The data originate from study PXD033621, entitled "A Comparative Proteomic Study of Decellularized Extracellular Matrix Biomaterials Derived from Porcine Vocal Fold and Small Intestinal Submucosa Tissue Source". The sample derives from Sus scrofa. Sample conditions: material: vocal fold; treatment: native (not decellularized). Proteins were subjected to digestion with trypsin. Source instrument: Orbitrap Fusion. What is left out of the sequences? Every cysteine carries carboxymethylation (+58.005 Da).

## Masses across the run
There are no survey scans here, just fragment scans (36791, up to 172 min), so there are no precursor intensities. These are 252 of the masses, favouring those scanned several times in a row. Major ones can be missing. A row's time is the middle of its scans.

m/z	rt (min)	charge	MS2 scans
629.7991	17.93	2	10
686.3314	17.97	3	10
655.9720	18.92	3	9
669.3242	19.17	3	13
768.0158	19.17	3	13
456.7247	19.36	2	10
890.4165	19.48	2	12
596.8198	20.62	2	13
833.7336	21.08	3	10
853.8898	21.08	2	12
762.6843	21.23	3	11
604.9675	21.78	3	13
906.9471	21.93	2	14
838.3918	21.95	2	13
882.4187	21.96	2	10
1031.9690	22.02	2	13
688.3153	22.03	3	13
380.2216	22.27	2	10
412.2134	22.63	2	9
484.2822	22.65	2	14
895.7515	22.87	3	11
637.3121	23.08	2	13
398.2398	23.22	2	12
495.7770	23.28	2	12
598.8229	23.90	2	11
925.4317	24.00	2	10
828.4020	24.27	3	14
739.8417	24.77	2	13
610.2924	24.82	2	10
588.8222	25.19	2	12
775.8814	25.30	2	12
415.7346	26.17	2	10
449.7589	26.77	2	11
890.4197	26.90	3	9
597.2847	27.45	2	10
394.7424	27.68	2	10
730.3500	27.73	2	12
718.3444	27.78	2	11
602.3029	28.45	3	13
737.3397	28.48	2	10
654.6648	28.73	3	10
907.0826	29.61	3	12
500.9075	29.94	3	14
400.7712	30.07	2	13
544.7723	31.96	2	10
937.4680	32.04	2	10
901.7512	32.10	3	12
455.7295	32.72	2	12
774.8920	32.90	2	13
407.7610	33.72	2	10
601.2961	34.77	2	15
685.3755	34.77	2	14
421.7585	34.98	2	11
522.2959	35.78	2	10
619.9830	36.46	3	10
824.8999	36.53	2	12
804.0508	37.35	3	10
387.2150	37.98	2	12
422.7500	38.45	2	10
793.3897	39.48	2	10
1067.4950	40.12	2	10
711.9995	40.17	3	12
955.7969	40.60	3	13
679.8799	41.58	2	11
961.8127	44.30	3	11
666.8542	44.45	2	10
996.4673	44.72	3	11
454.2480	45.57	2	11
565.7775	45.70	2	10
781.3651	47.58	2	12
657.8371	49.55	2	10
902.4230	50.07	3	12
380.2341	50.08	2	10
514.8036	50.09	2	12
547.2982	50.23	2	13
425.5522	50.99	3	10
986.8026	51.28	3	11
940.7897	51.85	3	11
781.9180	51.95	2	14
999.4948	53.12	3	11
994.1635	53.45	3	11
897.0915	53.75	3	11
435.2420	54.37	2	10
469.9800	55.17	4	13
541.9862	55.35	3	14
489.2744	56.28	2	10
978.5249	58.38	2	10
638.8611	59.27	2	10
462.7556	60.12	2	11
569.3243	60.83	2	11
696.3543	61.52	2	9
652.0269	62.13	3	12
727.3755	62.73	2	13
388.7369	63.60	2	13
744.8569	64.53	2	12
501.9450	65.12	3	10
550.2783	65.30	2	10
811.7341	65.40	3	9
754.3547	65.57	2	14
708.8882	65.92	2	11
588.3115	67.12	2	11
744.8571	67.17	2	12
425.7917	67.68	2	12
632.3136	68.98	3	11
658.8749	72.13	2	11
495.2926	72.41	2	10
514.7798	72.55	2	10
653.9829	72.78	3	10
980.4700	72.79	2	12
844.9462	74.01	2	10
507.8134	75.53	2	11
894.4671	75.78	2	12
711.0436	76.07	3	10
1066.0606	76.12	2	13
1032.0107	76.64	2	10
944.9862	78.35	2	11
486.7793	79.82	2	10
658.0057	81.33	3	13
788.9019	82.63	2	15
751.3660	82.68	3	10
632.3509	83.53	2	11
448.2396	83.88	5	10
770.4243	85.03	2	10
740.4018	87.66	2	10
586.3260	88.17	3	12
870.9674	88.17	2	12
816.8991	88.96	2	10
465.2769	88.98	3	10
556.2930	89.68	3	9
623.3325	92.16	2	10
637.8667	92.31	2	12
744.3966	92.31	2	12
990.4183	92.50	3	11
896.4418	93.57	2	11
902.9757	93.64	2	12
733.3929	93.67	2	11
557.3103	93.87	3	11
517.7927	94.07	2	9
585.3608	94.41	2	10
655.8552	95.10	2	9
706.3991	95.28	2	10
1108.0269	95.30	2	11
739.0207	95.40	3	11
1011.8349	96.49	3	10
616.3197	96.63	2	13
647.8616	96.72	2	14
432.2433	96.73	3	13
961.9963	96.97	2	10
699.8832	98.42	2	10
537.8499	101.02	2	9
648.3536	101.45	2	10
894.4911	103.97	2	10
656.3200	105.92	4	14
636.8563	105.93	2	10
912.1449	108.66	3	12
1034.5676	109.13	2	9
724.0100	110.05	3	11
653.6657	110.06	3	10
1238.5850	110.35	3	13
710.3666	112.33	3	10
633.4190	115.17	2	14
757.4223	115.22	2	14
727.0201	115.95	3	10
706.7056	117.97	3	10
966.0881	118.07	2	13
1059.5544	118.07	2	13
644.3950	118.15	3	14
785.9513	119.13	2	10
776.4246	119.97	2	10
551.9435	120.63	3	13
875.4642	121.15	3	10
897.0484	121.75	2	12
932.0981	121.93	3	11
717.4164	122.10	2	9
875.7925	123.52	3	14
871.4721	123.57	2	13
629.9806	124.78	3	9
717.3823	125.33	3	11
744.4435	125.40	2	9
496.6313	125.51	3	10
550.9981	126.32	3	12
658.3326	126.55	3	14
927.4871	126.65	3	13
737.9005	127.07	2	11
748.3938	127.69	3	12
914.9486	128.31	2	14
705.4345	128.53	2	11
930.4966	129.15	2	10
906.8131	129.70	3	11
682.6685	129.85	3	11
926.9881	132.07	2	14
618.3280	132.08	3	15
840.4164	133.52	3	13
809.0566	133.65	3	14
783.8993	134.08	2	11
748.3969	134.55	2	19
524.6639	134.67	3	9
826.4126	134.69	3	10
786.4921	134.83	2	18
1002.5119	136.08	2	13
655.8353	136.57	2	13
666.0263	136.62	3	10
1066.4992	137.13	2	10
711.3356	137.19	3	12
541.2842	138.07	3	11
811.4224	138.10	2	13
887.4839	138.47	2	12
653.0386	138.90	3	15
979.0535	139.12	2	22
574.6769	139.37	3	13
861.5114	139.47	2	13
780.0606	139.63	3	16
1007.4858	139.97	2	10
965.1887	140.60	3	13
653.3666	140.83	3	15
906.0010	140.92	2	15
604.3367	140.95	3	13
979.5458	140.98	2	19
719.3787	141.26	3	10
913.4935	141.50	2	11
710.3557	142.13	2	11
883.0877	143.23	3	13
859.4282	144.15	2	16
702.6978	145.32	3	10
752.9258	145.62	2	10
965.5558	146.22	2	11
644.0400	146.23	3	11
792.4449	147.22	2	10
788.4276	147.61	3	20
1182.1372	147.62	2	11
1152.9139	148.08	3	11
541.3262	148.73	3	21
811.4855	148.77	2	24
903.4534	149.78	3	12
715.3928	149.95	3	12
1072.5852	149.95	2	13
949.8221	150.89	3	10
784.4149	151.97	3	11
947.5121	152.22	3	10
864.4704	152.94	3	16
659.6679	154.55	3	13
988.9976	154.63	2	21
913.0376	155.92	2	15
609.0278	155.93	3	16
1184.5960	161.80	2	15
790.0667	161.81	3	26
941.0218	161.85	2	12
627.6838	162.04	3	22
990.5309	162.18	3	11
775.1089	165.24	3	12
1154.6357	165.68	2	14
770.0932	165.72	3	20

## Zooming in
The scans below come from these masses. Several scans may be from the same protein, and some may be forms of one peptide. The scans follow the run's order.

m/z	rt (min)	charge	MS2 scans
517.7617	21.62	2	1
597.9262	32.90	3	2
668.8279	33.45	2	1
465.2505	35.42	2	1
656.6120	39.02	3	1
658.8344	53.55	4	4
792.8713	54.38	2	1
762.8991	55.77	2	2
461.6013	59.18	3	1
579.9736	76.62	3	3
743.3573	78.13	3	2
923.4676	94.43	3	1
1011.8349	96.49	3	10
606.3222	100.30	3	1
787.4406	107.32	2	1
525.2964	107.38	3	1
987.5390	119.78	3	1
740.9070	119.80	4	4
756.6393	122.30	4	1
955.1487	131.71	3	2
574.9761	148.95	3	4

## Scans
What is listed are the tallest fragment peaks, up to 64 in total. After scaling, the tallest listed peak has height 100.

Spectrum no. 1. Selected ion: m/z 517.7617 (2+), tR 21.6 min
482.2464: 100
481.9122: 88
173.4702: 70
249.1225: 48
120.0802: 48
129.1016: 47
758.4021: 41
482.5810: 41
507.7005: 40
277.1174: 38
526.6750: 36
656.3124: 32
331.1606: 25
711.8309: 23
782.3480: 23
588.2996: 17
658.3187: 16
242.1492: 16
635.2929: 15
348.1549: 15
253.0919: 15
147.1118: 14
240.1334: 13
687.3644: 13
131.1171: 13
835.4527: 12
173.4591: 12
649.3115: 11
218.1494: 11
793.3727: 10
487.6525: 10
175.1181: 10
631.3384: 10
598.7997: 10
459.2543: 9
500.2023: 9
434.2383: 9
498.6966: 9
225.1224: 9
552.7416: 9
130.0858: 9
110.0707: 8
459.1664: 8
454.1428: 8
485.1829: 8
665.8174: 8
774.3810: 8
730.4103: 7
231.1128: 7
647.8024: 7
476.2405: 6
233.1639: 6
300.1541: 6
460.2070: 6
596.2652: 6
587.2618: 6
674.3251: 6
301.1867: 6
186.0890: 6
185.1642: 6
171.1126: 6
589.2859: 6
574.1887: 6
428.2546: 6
Top candidate: FEAVEKPQS
Confidence: 99%
Also possible: none close
From: ATP synthase peripheral stalk subunit F6, mitochondrial (ATP5PF, P13618)
Fragment ions: y3 at 331.1606, y4 at 459.2543, y5 at 588.2996, y6 at 687.3644, y7 at 758.4021, b2 at 277.1174, b3 at 348.1549, a2 at 249.1225, internal EAV at 300.1541, imm F at 120.0802

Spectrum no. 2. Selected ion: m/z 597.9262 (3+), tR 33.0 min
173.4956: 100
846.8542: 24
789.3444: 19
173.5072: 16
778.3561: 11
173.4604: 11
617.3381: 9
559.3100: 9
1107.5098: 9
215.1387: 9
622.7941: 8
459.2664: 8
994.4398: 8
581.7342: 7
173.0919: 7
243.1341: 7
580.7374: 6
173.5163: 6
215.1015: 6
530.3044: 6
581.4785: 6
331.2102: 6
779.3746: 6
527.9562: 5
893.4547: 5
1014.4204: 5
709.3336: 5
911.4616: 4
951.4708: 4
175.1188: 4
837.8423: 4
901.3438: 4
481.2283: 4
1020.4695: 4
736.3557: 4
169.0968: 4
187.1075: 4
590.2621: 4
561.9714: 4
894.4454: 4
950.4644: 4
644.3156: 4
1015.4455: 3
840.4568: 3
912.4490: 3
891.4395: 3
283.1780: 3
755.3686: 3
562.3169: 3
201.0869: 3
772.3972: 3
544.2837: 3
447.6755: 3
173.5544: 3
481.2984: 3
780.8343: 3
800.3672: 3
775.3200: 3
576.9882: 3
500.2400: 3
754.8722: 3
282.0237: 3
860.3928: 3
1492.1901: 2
Top candidate: VDCTAHSELCSAQGVR
Confidence: 99%
Also possible: none close
From: Thioredoxin domain-containing protein 5 (A0A8D1RMH6)
Fragment ions: y1 at 175.1188, y3 at 331.2102, y4 at 459.2664, y5 at 530.3044, y6 at 617.3381, y7 at 778.3561, y8 at 891.4395, y9 at 1020.4695, y10 at 1107.5098, y11(2+) at 622.7941, y14(2+) at 789.3444, y15(2+) at 846.8542, b2 at 215.1015, b8 at 901.3438, b9 at 1014.4204, y14-NH3(2+) at 780.8343, y15-H2O(2+) at 837.8423, a2 at 187.1075

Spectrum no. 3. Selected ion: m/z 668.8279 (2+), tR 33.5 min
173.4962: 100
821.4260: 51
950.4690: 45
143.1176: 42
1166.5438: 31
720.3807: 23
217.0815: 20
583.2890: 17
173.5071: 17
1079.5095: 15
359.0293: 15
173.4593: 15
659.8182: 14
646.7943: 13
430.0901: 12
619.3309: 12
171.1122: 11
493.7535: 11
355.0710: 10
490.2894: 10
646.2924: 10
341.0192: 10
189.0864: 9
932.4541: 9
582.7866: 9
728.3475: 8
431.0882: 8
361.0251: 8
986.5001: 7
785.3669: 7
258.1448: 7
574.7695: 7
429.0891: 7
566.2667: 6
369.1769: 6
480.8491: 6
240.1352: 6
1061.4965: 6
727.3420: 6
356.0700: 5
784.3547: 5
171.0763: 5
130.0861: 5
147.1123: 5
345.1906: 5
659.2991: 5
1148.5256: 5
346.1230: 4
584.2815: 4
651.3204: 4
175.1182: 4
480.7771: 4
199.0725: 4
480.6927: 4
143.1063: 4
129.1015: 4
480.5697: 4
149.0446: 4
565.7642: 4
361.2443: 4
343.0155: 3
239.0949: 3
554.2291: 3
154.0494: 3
Top candidate: GLSEETTEETLK
Confidence: 99%
Also possible: none close
From: Nucleolin (A0A480E602)
Fragment ions: y1 at 147.1123, y3 at 361.2443, y4 at 490.2894, y5 at 619.3309, y6 at 720.3807, y7 at 821.4260, y8 at 950.4690, y9 at 1079.5095, y10 at 1166.5438, b2 at 171.1122, b3 at 258.1448, y1-H2O at 129.1015, y1-NH3 at 130.0861, y8-H2O at 932.4541, y9-H2O at 1061.4965, y10-H2O at 1148.5256, y10-H2O(2+) at 574.7695, b3-H2O at 240.1352, b4-H2O at 369.1769, a2 at 143.1176, prec-H2O(2+) at 659.8182, internal SE-CO at 189.0864, internal SE-H2O at 199.0725, internal SE at 217.0815, internal SEE at 346.1230

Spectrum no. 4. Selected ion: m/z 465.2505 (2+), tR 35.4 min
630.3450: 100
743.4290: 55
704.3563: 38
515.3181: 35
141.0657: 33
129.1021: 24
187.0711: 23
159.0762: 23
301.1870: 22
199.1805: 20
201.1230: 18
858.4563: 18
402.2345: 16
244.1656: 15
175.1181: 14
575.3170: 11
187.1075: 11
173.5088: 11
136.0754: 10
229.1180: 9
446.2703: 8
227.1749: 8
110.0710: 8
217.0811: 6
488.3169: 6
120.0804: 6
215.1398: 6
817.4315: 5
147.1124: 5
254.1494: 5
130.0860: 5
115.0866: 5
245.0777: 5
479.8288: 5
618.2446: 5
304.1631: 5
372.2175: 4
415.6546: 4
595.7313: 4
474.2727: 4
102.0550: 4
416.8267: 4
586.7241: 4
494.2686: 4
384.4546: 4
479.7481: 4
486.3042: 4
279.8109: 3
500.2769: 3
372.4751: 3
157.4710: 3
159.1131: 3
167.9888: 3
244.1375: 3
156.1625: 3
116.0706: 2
Top candidate: ADIDLTGPK
Confidence: 99%
Also possible: none close
From: PDZ domain-containing protein (A0A8D1PL61)
Fragment ions: y1 at 147.1124, y2 at 244.1656, y3 at 301.1870, y4 at 402.2345, y5 at 515.3181, y6 at 630.3450, y7 at 743.4290, y7(2+) at 372.2175, y8 at 858.4563, b2 at 187.0711, y1-H2O at 129.1021, y1-NH3 at 130.0860, a2 at 159.0762, internal DI-CO at 201.1230, internal LT at 215.1398, internal DI at 229.1180

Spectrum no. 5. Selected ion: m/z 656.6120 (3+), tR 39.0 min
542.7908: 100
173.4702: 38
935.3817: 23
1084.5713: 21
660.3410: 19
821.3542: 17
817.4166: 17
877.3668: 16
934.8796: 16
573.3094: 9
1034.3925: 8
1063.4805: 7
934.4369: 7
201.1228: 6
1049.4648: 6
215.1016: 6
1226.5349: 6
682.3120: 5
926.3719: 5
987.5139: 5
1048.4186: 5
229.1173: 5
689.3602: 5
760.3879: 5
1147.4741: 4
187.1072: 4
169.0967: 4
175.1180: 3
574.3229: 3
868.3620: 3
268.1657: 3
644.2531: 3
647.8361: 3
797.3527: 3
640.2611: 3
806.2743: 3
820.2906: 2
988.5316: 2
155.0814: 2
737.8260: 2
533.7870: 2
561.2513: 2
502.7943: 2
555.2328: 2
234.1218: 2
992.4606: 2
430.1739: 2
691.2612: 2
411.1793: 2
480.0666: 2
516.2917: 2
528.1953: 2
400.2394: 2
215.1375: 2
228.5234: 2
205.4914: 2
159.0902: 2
Top candidate: VDCTQHYELCSGNQVR
Confidence: 99%
Also possible: none close
From: Thioredoxin domain-containing protein 5 (A0A8D1RMH6)
Fragment ions: y1 at 175.1180, y4 at 516.2917, y5 at 573.3094, y6 at 660.3410, y7 at 821.3542, y7(2+) at 411.1793, y8 at 934.4369, y9 at 1063.4805, y10 at 1226.5349, y11(2+) at 682.3120, y14(2+) at 877.3668, y15(2+) at 934.8796, b2 at 215.1016, b8 at 1034.3925, b9 at 1147.4741, y12-NH3(2+) at 737.8260, y14-H2O(2+) at 868.3620, y15-NH3(2+) at 926.3719, a2 at 187.1072, internal HYE at 430.1739, y15(2+) isotope at 935.3817

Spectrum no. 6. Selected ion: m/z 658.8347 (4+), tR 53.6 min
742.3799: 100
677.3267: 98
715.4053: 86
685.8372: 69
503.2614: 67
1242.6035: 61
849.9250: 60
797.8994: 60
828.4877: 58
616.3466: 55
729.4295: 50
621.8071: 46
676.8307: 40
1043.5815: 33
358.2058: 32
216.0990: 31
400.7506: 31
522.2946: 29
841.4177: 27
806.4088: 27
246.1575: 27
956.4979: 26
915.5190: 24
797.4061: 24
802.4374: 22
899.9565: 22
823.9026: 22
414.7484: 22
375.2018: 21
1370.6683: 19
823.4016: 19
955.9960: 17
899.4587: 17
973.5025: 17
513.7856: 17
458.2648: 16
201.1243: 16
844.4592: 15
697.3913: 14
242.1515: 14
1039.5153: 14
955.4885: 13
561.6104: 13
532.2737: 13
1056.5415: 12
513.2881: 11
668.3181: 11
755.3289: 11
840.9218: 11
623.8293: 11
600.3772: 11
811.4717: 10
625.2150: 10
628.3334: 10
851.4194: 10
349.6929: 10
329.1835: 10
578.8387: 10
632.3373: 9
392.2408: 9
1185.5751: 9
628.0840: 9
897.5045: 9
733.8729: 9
Top candidate: none found

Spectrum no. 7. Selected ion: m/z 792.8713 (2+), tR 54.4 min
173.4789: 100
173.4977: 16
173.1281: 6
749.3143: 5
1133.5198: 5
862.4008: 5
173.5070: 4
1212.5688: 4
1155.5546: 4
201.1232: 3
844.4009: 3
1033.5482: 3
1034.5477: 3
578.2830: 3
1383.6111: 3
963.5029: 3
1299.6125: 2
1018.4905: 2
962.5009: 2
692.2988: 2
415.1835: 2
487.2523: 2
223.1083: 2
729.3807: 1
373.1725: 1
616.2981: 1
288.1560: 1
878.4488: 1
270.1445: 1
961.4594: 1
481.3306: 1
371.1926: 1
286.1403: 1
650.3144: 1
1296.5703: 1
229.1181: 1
Top candidate: GDISGPDVDIEGPEGK
Confidence: 90%
Also possible: none close
From: PDZ domain-containing protein (A0A8D1PL61)
Fragment ions: y5 at 487.2523, y6 at 616.2981, y7 at 729.3807, y8 at 844.4009, y11 at 1155.5546, y11(2+) at 578.2830, y12 at 1212.5688, y13 at 1299.6125, y13(2+) at 650.3144, b3 at 286.1403, b4 at 373.1725

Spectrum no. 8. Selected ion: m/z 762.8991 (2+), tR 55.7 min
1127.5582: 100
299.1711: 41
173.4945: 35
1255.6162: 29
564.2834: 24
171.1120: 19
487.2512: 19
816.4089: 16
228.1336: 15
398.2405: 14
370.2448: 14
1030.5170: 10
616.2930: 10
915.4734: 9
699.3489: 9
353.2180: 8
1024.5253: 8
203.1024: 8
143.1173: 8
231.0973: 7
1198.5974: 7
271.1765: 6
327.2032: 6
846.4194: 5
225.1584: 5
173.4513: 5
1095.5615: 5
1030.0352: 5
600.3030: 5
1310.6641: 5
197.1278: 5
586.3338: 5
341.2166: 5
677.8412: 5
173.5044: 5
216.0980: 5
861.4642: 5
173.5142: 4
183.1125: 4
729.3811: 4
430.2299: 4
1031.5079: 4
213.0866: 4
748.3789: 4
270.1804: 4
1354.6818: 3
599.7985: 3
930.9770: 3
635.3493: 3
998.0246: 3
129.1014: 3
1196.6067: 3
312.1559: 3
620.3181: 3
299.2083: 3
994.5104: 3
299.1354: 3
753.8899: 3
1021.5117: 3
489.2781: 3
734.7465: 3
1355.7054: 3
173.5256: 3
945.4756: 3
Top candidate: VAVGAPDVSIEGPEGK
Confidence: 99%
Also possible: none close
From: PDZ domain-containing protein (A0A8D1PL61)
Fragment ions: y4 at 430.2299, y5 at 487.2512, y6 at 616.2930, y7 at 729.3811, y8 at 816.4089, y9 at 915.4734, y10 at 1030.5170, y11 at 1127.5582, y11(2+) at 564.2834, y12 at 1198.5974, y12(2+) at 599.7985, y13 at 1255.6162, y14 at 1354.6818, y14(2+) at 677.8412, b2 at 171.1120, b3 at 270.1804, b4 at 327.2032, b5 at 398.2405, b12 at 1095.5615, y1-H2O at 129.1014, a2 at 143.1173, a4 at 299.2083, a5 at 370.2448, prec-H2O(2+) at 753.8899, internal PD at 213.0866, internal AVG at 228.1336, internal AVGA at 299.1711, internal PDV at 312.1559, y12(2+) isotope at 600.3030

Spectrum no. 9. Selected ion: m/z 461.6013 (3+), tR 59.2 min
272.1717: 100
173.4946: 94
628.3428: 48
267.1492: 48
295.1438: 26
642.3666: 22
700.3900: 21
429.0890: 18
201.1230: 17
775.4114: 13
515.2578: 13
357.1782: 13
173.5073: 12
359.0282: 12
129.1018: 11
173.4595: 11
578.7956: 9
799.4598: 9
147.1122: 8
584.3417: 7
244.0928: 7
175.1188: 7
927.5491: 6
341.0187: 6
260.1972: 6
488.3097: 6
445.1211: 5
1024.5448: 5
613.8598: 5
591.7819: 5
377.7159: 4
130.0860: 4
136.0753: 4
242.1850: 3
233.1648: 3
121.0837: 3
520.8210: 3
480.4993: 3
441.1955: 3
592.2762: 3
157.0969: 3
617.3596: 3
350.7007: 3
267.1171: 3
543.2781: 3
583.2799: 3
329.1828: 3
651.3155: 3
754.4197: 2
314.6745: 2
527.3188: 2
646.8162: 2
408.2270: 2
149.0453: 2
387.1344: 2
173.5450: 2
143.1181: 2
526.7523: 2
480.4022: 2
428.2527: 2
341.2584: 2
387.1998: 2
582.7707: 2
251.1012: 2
Top candidate: VGGEIKVPDVELK
Confidence: 99%
Also possible: none close
From: PDZ domain-containing protein (A0A8D1PL61)
Fragment ions: y1 at 147.1122, y2 at 260.1972, y4 at 488.3097, y6 at 700.3900, y6(2+) at 350.7007, y7 at 799.4598, y8 at 927.5491, y9(2+) at 520.8210, y11(2+) at 613.8598, y12(2+) at 642.3666, b2 at 157.0969, b6 at 584.3417, y1-NH3 at 130.0860, y2-H2O at 242.1850, a2 at 129.1018

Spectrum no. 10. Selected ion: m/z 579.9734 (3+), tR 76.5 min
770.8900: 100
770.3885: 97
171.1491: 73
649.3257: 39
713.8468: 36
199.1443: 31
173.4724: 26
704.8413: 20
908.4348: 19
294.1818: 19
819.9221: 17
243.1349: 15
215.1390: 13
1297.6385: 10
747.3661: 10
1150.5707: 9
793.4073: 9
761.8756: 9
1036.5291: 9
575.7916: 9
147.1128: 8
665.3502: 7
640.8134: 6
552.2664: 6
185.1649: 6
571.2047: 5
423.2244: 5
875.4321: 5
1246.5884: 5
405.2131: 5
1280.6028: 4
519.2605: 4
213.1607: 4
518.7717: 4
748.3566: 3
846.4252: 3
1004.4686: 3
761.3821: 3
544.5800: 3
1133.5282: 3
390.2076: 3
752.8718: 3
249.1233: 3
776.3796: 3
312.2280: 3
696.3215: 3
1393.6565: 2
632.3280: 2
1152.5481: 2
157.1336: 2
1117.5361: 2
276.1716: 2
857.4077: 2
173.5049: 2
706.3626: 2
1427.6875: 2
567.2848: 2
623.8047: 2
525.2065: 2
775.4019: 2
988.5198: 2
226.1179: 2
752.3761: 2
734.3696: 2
Top candidate: VVIEFNKDQLEEFK
Confidence: 99%
Also possible: none close
From: Myosin light chain 6B (MYL6, A0A8D1D841)
Fragment ions: y1 at 147.1128, y2 at 294.1818, y3 at 423.2244, y4 at 552.2664, y5 at 665.3502, y6 at 793.4073, y7 at 908.4348, y8 at 1036.5291, y8(2+) at 518.7717, y9 at 1150.5707, y9(2+) at 575.7916, y10 at 1297.6385, y10(2+) at 649.3257, y11(2+) at 713.8468, y12(2+) at 770.3885, y13(2+) at 819.9221, b2 at 199.1443, b3 at 312.2280, y2-H2O at 276.1716, y3-H2O at 405.2131, y6-H2O at 775.4019, y6-NH3 at 776.3796, y10-NH3(2+) at 640.8134, y11-H2O(2+) at 704.8413, y12-H2O(2+) at 761.3821, y12-NH3(2+) at 761.8756, a2 at 171.1491, internal VI-CO at 185.1649, internal VI at 213.1607, internal IE-CO at 215.1390, internal IE at 243.1349, y12(2+) isotope at 770.8900

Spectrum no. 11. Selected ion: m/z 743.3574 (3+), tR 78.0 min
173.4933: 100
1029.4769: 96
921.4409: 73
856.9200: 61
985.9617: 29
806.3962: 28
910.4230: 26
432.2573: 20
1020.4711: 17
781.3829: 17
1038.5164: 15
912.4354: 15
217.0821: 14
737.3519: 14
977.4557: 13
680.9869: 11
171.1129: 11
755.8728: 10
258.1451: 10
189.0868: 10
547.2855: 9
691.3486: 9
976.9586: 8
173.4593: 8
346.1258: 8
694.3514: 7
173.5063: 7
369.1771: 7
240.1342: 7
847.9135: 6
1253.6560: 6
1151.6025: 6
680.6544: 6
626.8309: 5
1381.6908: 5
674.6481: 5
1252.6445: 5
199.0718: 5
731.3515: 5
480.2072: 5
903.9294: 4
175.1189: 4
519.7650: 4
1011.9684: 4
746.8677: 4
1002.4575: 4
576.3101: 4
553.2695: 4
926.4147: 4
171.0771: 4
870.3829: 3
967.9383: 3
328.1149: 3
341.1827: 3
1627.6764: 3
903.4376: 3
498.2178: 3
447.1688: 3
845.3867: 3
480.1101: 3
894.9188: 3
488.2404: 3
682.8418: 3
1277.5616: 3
Relative to scan 3, this peptide measures about 891.41 Da heavier. The peaks in common include that scan's b2 and b3. Shifted by that mass: that scan's y1 to 1038.5164 (y9 here), y3 to 1252.6445 (y11 here), y4 to 1381.6908 (y12 here).
Top candidate: GLSEETTEETLKESFDGSIR
Confidence: 99%
Also possible: none close
From: Nucleolin (A0A480E602)
Fragment ions: y1 at 175.1189, y4 at 432.2573, y5 at 547.2855, y6 at 694.3514, y7 at 781.3829, y8 at 910.4230, y9 at 1038.5164, y9(2+) at 519.7650, y10 at 1151.6025, y10(2+) at 576.3101, y11 at 1252.6445, y11(2+) at 626.8309, y12 at 1381.6908, y12(2+) at 691.3486, y13(2+) at 755.8728, y14(2+) at 806.3962, y15(2+) at 856.9200, y16(2+) at 921.4409, y17(2+) at 985.9617, y18(2+) at 1029.4769, b2 at 171.1129, b3 at 258.1451, y12-NH3(2+) at 682.8418, y13-H2O(2+) at 746.8677, y15-H2O(2+) at 847.9135, y16-H2O(2+) at 912.4354, y17-H2O(2+) at 976.9586, y17-NH3(2+) at 977.4557, y18-H2O(2+) at 1020.4711, b3-H2O at 240.1342, b4-H2O at 369.1771, b5-H2O at 498.2178, prec-H2O(3+) at 737.3519, internal SE-CO at 189.0868, internal SE-H2O at 199.0718, internal SE at 217.0821, internal SEE-H2O at 328.1149, internal SEE at 346.1258, internal SEET at 447.1688, y11 isotope at 1253.6560

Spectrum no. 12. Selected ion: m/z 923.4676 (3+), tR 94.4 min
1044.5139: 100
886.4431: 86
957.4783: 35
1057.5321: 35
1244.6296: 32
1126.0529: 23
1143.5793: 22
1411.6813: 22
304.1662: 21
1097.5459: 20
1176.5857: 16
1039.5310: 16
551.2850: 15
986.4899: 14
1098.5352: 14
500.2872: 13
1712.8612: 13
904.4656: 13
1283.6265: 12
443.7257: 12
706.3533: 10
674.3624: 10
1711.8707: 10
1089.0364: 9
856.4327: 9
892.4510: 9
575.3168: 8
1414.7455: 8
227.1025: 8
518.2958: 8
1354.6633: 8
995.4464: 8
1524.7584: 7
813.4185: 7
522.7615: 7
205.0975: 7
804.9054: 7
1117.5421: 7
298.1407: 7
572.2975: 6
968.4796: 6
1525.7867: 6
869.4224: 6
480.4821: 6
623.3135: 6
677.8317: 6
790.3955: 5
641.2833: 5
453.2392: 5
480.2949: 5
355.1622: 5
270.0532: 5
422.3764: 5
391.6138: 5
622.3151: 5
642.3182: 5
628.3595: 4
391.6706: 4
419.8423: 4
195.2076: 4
Top candidate: FGVLTGPEGQAPEAGLTVSAPDFSVGHK
Confidence: 99%
Also possible: none close
From: PDZ domain-containing protein (A0A8D1PL61)
Fragment ions: y6 at 674.3624, y8 at 886.4431, y8(2+) at 443.7257, y9 at 957.4783, y10 at 1044.5139, y10(2+) at 522.7615, y11 at 1143.5793, y11(2+) at 572.2975, y12 at 1244.6296, y14 at 1414.7455, y17 at 1711.8707, y17(2+) at 856.4327, y22(2+) at 1097.5459, y23(2+) at 1126.0529, y24(2+) at 1176.5857, b2 at 205.0975, b3 at 304.1662, b5 at 518.2958, b6 at 575.3168, b10 at 986.4899, b11 at 1057.5321, b13 at 1283.6265, b14 at 1354.6633, b15 at 1411.6813, b16 at 1524.7584, y8-NH3 at 869.4224, y22-NH3(2+) at 1089.0364, y23-NH3(2+) at 1117.5421, b5-H2O at 500.2872, b10-H2O at 968.4796, b11-H2O at 1039.5310, internal PE at 227.1025, internal APE at 298.1407, internal PEAG at 355.1622, y17 isotope at 1712.8612

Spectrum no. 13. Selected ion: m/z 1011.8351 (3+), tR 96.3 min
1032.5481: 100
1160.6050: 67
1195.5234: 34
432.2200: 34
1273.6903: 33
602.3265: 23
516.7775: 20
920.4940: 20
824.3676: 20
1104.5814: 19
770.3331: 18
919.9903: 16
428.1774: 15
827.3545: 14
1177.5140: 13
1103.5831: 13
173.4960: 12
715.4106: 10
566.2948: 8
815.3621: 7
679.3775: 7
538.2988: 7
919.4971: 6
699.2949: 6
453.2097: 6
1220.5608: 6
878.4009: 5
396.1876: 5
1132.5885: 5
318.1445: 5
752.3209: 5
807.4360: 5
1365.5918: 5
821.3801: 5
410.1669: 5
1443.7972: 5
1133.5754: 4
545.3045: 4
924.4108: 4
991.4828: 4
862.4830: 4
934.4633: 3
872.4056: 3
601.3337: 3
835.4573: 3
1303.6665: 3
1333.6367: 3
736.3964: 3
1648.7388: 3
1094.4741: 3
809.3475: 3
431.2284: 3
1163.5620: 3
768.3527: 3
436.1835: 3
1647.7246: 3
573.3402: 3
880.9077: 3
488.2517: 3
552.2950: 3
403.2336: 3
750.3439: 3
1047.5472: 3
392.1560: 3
Top candidate: no reliable match

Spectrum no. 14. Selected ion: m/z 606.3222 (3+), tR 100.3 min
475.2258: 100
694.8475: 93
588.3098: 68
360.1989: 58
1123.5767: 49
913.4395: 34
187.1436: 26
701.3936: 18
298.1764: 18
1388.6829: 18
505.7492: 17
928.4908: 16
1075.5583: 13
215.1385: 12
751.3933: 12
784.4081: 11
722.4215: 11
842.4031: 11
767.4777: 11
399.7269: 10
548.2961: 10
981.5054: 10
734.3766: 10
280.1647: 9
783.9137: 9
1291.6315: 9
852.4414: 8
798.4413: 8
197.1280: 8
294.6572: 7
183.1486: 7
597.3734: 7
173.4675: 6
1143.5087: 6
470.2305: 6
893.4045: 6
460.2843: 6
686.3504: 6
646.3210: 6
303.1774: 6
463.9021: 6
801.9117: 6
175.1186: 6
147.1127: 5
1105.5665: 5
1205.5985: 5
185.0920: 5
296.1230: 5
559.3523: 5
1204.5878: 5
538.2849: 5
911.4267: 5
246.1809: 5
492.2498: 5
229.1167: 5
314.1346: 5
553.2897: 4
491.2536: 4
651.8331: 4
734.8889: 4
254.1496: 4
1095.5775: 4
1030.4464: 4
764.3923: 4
Top candidate: LTTLPSEFCGLTHLVK
Confidence: 99%
Also possible: none close
From: Leucine-rich repeat-containing protein 59 (A0A4X1U0J7)
Fragment ions: y1 at 147.1127, y2 at 246.1809, y5 at 597.3734, y7 at 767.4777, y8 at 928.4908, y9 at 1075.5583, y9(2+) at 538.2849, y11 at 1291.6315, y11(2+) at 646.3210, y12 at 1388.6829, y12(2+) at 694.8475, y13(2+) at 751.3933, y14(2+) at 801.9117, y15(2+) at 852.4414, b2 at 215.1385, b2-H2O at 197.1280, b3-H2O at 298.1764, a2 at 187.1436, internal PSE-H2O at 296.1230, internal PSE at 314.1346

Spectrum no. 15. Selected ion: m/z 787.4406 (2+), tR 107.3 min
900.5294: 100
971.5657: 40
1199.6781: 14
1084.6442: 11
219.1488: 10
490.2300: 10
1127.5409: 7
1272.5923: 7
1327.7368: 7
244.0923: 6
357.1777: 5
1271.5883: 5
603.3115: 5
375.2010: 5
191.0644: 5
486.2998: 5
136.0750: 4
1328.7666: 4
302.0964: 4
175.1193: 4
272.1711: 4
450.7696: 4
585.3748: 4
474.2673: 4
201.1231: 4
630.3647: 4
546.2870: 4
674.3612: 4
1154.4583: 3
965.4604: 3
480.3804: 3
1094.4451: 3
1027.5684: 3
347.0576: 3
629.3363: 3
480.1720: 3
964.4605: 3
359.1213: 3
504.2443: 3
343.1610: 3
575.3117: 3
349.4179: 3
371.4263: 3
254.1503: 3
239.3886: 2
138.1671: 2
Top candidate: FVQDLAPFAVTLPR
Confidence: 99%
Also possible: none close
From: Angiotensinogen (A0A8D0SIG4)
Fragment ions: y1 at 175.1193, y2 at 272.1711, y4 at 486.2998, y5 at 585.3748, y8 at 900.5294, y8(2+) at 450.7696, y9 at 971.5657, y10 at 1084.6442, y11 at 1199.6781, y12 at 1327.7368, b3 at 375.2010, b4 at 490.2300, b5 at 603.3115, b6 at 674.3612, a2 at 219.1488, internal VT at 201.1231, internal QD at 244.0923, internal VQD at 343.1610, internal QDL at 357.1777

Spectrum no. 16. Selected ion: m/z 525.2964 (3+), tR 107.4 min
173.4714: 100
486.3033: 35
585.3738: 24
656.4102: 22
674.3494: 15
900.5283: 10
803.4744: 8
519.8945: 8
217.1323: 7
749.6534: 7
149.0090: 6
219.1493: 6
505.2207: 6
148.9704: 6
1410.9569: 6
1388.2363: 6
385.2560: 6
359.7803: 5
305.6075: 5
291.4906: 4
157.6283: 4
Same neutral mass as scan 15, at another charge and at about the same time. Recurring here: that scan's b6, y4, y5 and y8.
Top candidate: FVQDLAPFAVTLPR
Confidence: 90%
Also possible: none close
From: Angiotensinogen (A0A8D0SIG4)
Fragment ions: y3 at 385.2560, y4 at 486.3033, y5 at 585.3738, y6 at 656.4102, y7 at 803.4744, y8 at 900.5283, b6 at 674.3494, a2 at 219.1493

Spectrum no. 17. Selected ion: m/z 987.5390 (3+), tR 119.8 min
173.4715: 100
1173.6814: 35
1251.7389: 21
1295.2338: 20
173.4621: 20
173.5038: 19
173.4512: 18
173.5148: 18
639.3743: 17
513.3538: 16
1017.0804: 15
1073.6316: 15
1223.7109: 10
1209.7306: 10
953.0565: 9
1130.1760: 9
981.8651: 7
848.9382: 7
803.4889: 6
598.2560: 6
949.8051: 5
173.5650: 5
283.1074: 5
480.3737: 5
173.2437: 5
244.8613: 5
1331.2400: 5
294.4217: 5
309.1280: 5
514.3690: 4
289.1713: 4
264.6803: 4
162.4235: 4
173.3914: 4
Top candidate: EGNASGVSLLEALDTILPPTRPTDKPLR
Confidence: 90%
Also possible: none close
From: a variant or close relative of Elongation factor 1-alpha (EEF1A, Q0PY11)
Fragment ions: y4 at 513.3538, y11(2+) at 639.3743, y18(2+) at 1017.0804, y19(2+) at 1073.6316, y20(2+) at 1130.1760, y21(2+) at 1173.6814, y23(2+) at 1251.7389, y24(2+) at 1295.2338, b3-H2O at 283.1074, b7-NH3 at 598.2560, prec-NH3(3+) at 981.8651

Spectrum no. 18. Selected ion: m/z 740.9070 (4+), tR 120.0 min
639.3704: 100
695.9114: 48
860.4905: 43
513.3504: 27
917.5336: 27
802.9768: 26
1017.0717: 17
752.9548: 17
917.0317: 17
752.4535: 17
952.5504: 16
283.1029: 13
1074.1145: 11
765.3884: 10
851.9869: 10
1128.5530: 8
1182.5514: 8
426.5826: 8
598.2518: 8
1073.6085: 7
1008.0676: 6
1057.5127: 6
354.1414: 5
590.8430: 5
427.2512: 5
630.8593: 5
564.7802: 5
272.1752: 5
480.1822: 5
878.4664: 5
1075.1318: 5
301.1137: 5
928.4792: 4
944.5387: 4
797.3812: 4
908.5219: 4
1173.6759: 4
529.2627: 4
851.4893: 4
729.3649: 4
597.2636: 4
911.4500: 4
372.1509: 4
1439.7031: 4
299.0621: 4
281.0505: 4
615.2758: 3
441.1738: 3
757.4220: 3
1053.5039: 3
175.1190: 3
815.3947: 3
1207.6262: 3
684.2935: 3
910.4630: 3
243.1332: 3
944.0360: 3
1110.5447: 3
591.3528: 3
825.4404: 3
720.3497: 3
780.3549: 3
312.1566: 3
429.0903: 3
Same neutral mass as scan 17, in a different charge state and at about the same time. The peaks in common include that scan's y4, y11(2+), y18(2+), y19(2+) and y21(2+).
Top candidate: EGNASGVSLLEALDTILPPTRPTDKPLR
Confidence: 99%
Also possible: none close
From: a variant or close relative of Elongation factor 1-alpha (EEF1A, Q0PY11)
Fragment ions: y1 at 175.1190, y4 at 513.3504, y10(2+) at 590.8430, y11(2+) at 639.3704, y11(3+) at 426.5826, y12(2+) at 695.9114, y13(2+) at 752.4535, y14(2+) at 802.9768, y15(2+) at 860.4905, y16(2+) at 917.0317, y17(2+) at 952.5504, y18(2+) at 1017.0717, y19(2+) at 1073.6085, y21(2+) at 1173.6759, b3 at 301.1137, b4 at 372.1509, b7 at 615.2758, b9 at 815.3947, b10 at 928.4792, b11 at 1057.5127, b12 at 1128.5530, y11-NH3(2+) at 630.8593, y15-H2O(2+) at 851.4893, y16-NH3(2+) at 908.5219, y17-NH3(2+) at 944.0360, y18-H2O(2+) at 1008.0676, b3-H2O at 283.1029, b4-H2O at 354.1414, b5-H2O at 441.1738, b7-H2O at 597.2636, b7-NH3 at 598.2518, b8-H2O at 684.2935, b9-H2O at 797.3812, b10-H2O at 910.4630, b10-NH3 at 911.4500, b12-H2O at 1110.5447, b15-H2O at 1439.7031, internal LE at 243.1332, y13(2+) isotope at 752.9548, y16(2+) isotope at 917.5336, y17-NH3(2+) isotope at 944.5387, y19(2+) isotope at 1074.1145

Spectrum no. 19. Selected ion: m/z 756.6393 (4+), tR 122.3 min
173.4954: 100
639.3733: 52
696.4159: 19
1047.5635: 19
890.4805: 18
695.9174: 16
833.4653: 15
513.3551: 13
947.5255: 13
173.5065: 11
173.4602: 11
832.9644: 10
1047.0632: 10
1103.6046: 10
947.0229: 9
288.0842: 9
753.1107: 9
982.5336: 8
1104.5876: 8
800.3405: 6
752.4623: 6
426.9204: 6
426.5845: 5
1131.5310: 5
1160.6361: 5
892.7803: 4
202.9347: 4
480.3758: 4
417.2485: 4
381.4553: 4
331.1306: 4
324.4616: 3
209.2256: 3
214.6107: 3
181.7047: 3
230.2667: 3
Top candidate: DGN[Deamidated]ASGTTLLEALDCILPPTRPTDKPLR
Confidence: 40%
Also possible: something else (confidence 60%)
From: Elongation factor 1-alpha (EEF1A, Q0PY11), if the peptide is right
Fragment ions: y4 at 513.3551, y11(2+) at 639.3733, y11(3+) at 426.5845, y12(2+) at 695.9174, y13(2+) at 752.4623, y14(2+) at 832.9644, y15(2+) at 890.4805, y16(2+) at 947.0229, y17(2+) at 982.5336, y18(2+) at 1047.0632, y19(2+) at 1103.6046, b3 at 288.0842, b12 at 1131.5310, b9-H2O at 800.3405, y11(3+) isotope at 426.9204, y12(2+) isotope at 696.4159, y14(2+) isotope at 833.4653, y16(2+) isotope at 947.5255, y18(2+) isotope at 1047.5635

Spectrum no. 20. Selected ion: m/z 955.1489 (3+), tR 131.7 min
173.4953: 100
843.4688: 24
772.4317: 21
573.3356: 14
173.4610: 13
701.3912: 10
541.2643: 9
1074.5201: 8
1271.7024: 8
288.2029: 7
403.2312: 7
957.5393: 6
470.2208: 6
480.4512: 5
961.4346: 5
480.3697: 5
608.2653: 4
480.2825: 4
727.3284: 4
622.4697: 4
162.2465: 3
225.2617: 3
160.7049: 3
Top candidate: GEP[Oxidation]GLAGESFLGSSSSISEVLAAQGLDLR
Confidence: 35%
Also possible: something else (confidence 65%)
From: Collagen alpha-1(XVII) chain (COL17A1, A0A8D1XJB9), if the peptide is right
Fragment ions: y2 at 288.2029, y3 at 403.2312, y5 at 573.3356, y6 at 701.3912, y7 at 772.4317, y8 at 843.4688, y12 at 1271.7024, b5 at 470.2208, b6 at 541.2643, b8 at 727.3284, b10 at 961.4346, b11 at 1074.5201

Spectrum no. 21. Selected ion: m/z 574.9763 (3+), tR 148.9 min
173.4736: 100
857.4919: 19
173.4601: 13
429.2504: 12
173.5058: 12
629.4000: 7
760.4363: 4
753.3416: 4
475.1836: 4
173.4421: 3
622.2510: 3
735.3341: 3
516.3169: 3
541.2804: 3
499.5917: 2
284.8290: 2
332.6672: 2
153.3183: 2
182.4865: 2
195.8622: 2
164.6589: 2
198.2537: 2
Top candidate: IDFETFLPMLQAVAK
Confidence: 90%
Also possible: none close
From: a variant or close relative of Myosin light chain 6B (MYL6, A0A8D1D841)
Fragment ions: y5 at 516.3169, y6 at 629.4000, y7 at 760.4363, y8 at 857.4919, y8(2+) at 429.2504, b6 at 753.3416, b6-H2O at 735.3341, internal PMLQA at 541.2804

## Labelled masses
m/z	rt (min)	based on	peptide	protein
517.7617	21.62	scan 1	FEAVEKPQS	ATP5PF
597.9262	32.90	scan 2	VDCTAHSELCSAQGVR	Thioredoxin domain-containing protein 5 (A0A8D1RMH6)
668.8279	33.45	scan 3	GLSEETTEETLK	Nucleolin (A0A480E602)
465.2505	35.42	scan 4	ADIDLTGPK	PDZ domain-containing protein (A0A8D1PL61)
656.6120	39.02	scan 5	VDCTQHYELCSGNQVR	Thioredoxin domain-containing protein 5 (A0A8D1RMH6)
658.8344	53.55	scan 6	no label	-
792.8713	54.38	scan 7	GDISGPDVDIEGPEGK	PDZ domain-containing protein (A0A8D1PL61)
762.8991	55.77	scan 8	VAVGAPDVSIEGPEGK	PDZ domain-containing protein (A0A8D1PL61)
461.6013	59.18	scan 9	VGGEIKVPDVELK	PDZ domain-containing protein (A0A8D1PL61)
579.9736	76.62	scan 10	VVIEFNKDQLEEFK	MYL6
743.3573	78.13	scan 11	GLSEETTEETLKESFDGSIR	Nucleolin (A0A480E602)
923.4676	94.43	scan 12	FGVLTGPEGQAPEAGLTVSAPDFSVGHK	PDZ domain-containing protein (A0A8D1PL61)
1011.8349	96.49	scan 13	no label	-
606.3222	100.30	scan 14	LTTLPSEFCGLTHLVK	Leucine-rich repeat-containing protein 59 (A0A4X1U0J7)
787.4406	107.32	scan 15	FVQDLAPFAVTLPR	Angiotensinogen (A0A8D0SIG4)
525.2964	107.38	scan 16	FVQDLAPFAVTLPR	Angiotensinogen (A0A8D0SIG4)
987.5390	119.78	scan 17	EGNASGVSLLEALDTILPPTRPTDKPLR	a variant or close relative of EEF1A
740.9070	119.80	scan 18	EGNASGVSLLEALDTILPPTRPTDKPLR	a variant or close relative of EEF1A
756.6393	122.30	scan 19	DGN[Deamidated]ASGTTLLEALDCILPPTRPTDKPLR (only a guess)	EEF1A, if the peptide is right
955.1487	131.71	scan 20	GEP[Oxidation]GLAGESFLGSSSSISEVLAAQGLDLR (only a guess)	COL17A1, if the peptide is right
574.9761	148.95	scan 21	IDFETFLPMLQAVAK	a variant or close relative of MYL6

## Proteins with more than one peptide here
- Scans 2 and 5: 2 peptides of Thioredoxin domain-containing protein 5 (A0A8D1RMH6). These scans cover residues 137-152 and 263-278 of its 450 residues.
- Scans 3 and 11: 2 peptides of Nucleolin (A0A480E602). These scans cover residues 591-610 of its 794 residues.
- Scans 4, 7, 8, 9 and 12: 5 peptides of PDZ domain-containing protein (A0A8D1PL61). These scans cover residues 312-339, 787-802, 845-857, 906-914 and 2413-2428 of its 5620 residues.
- Scans 10 and 21: 2 peptides of Myosin light chain 6B (MYL6, A0A8D1D841) or of its close relatives.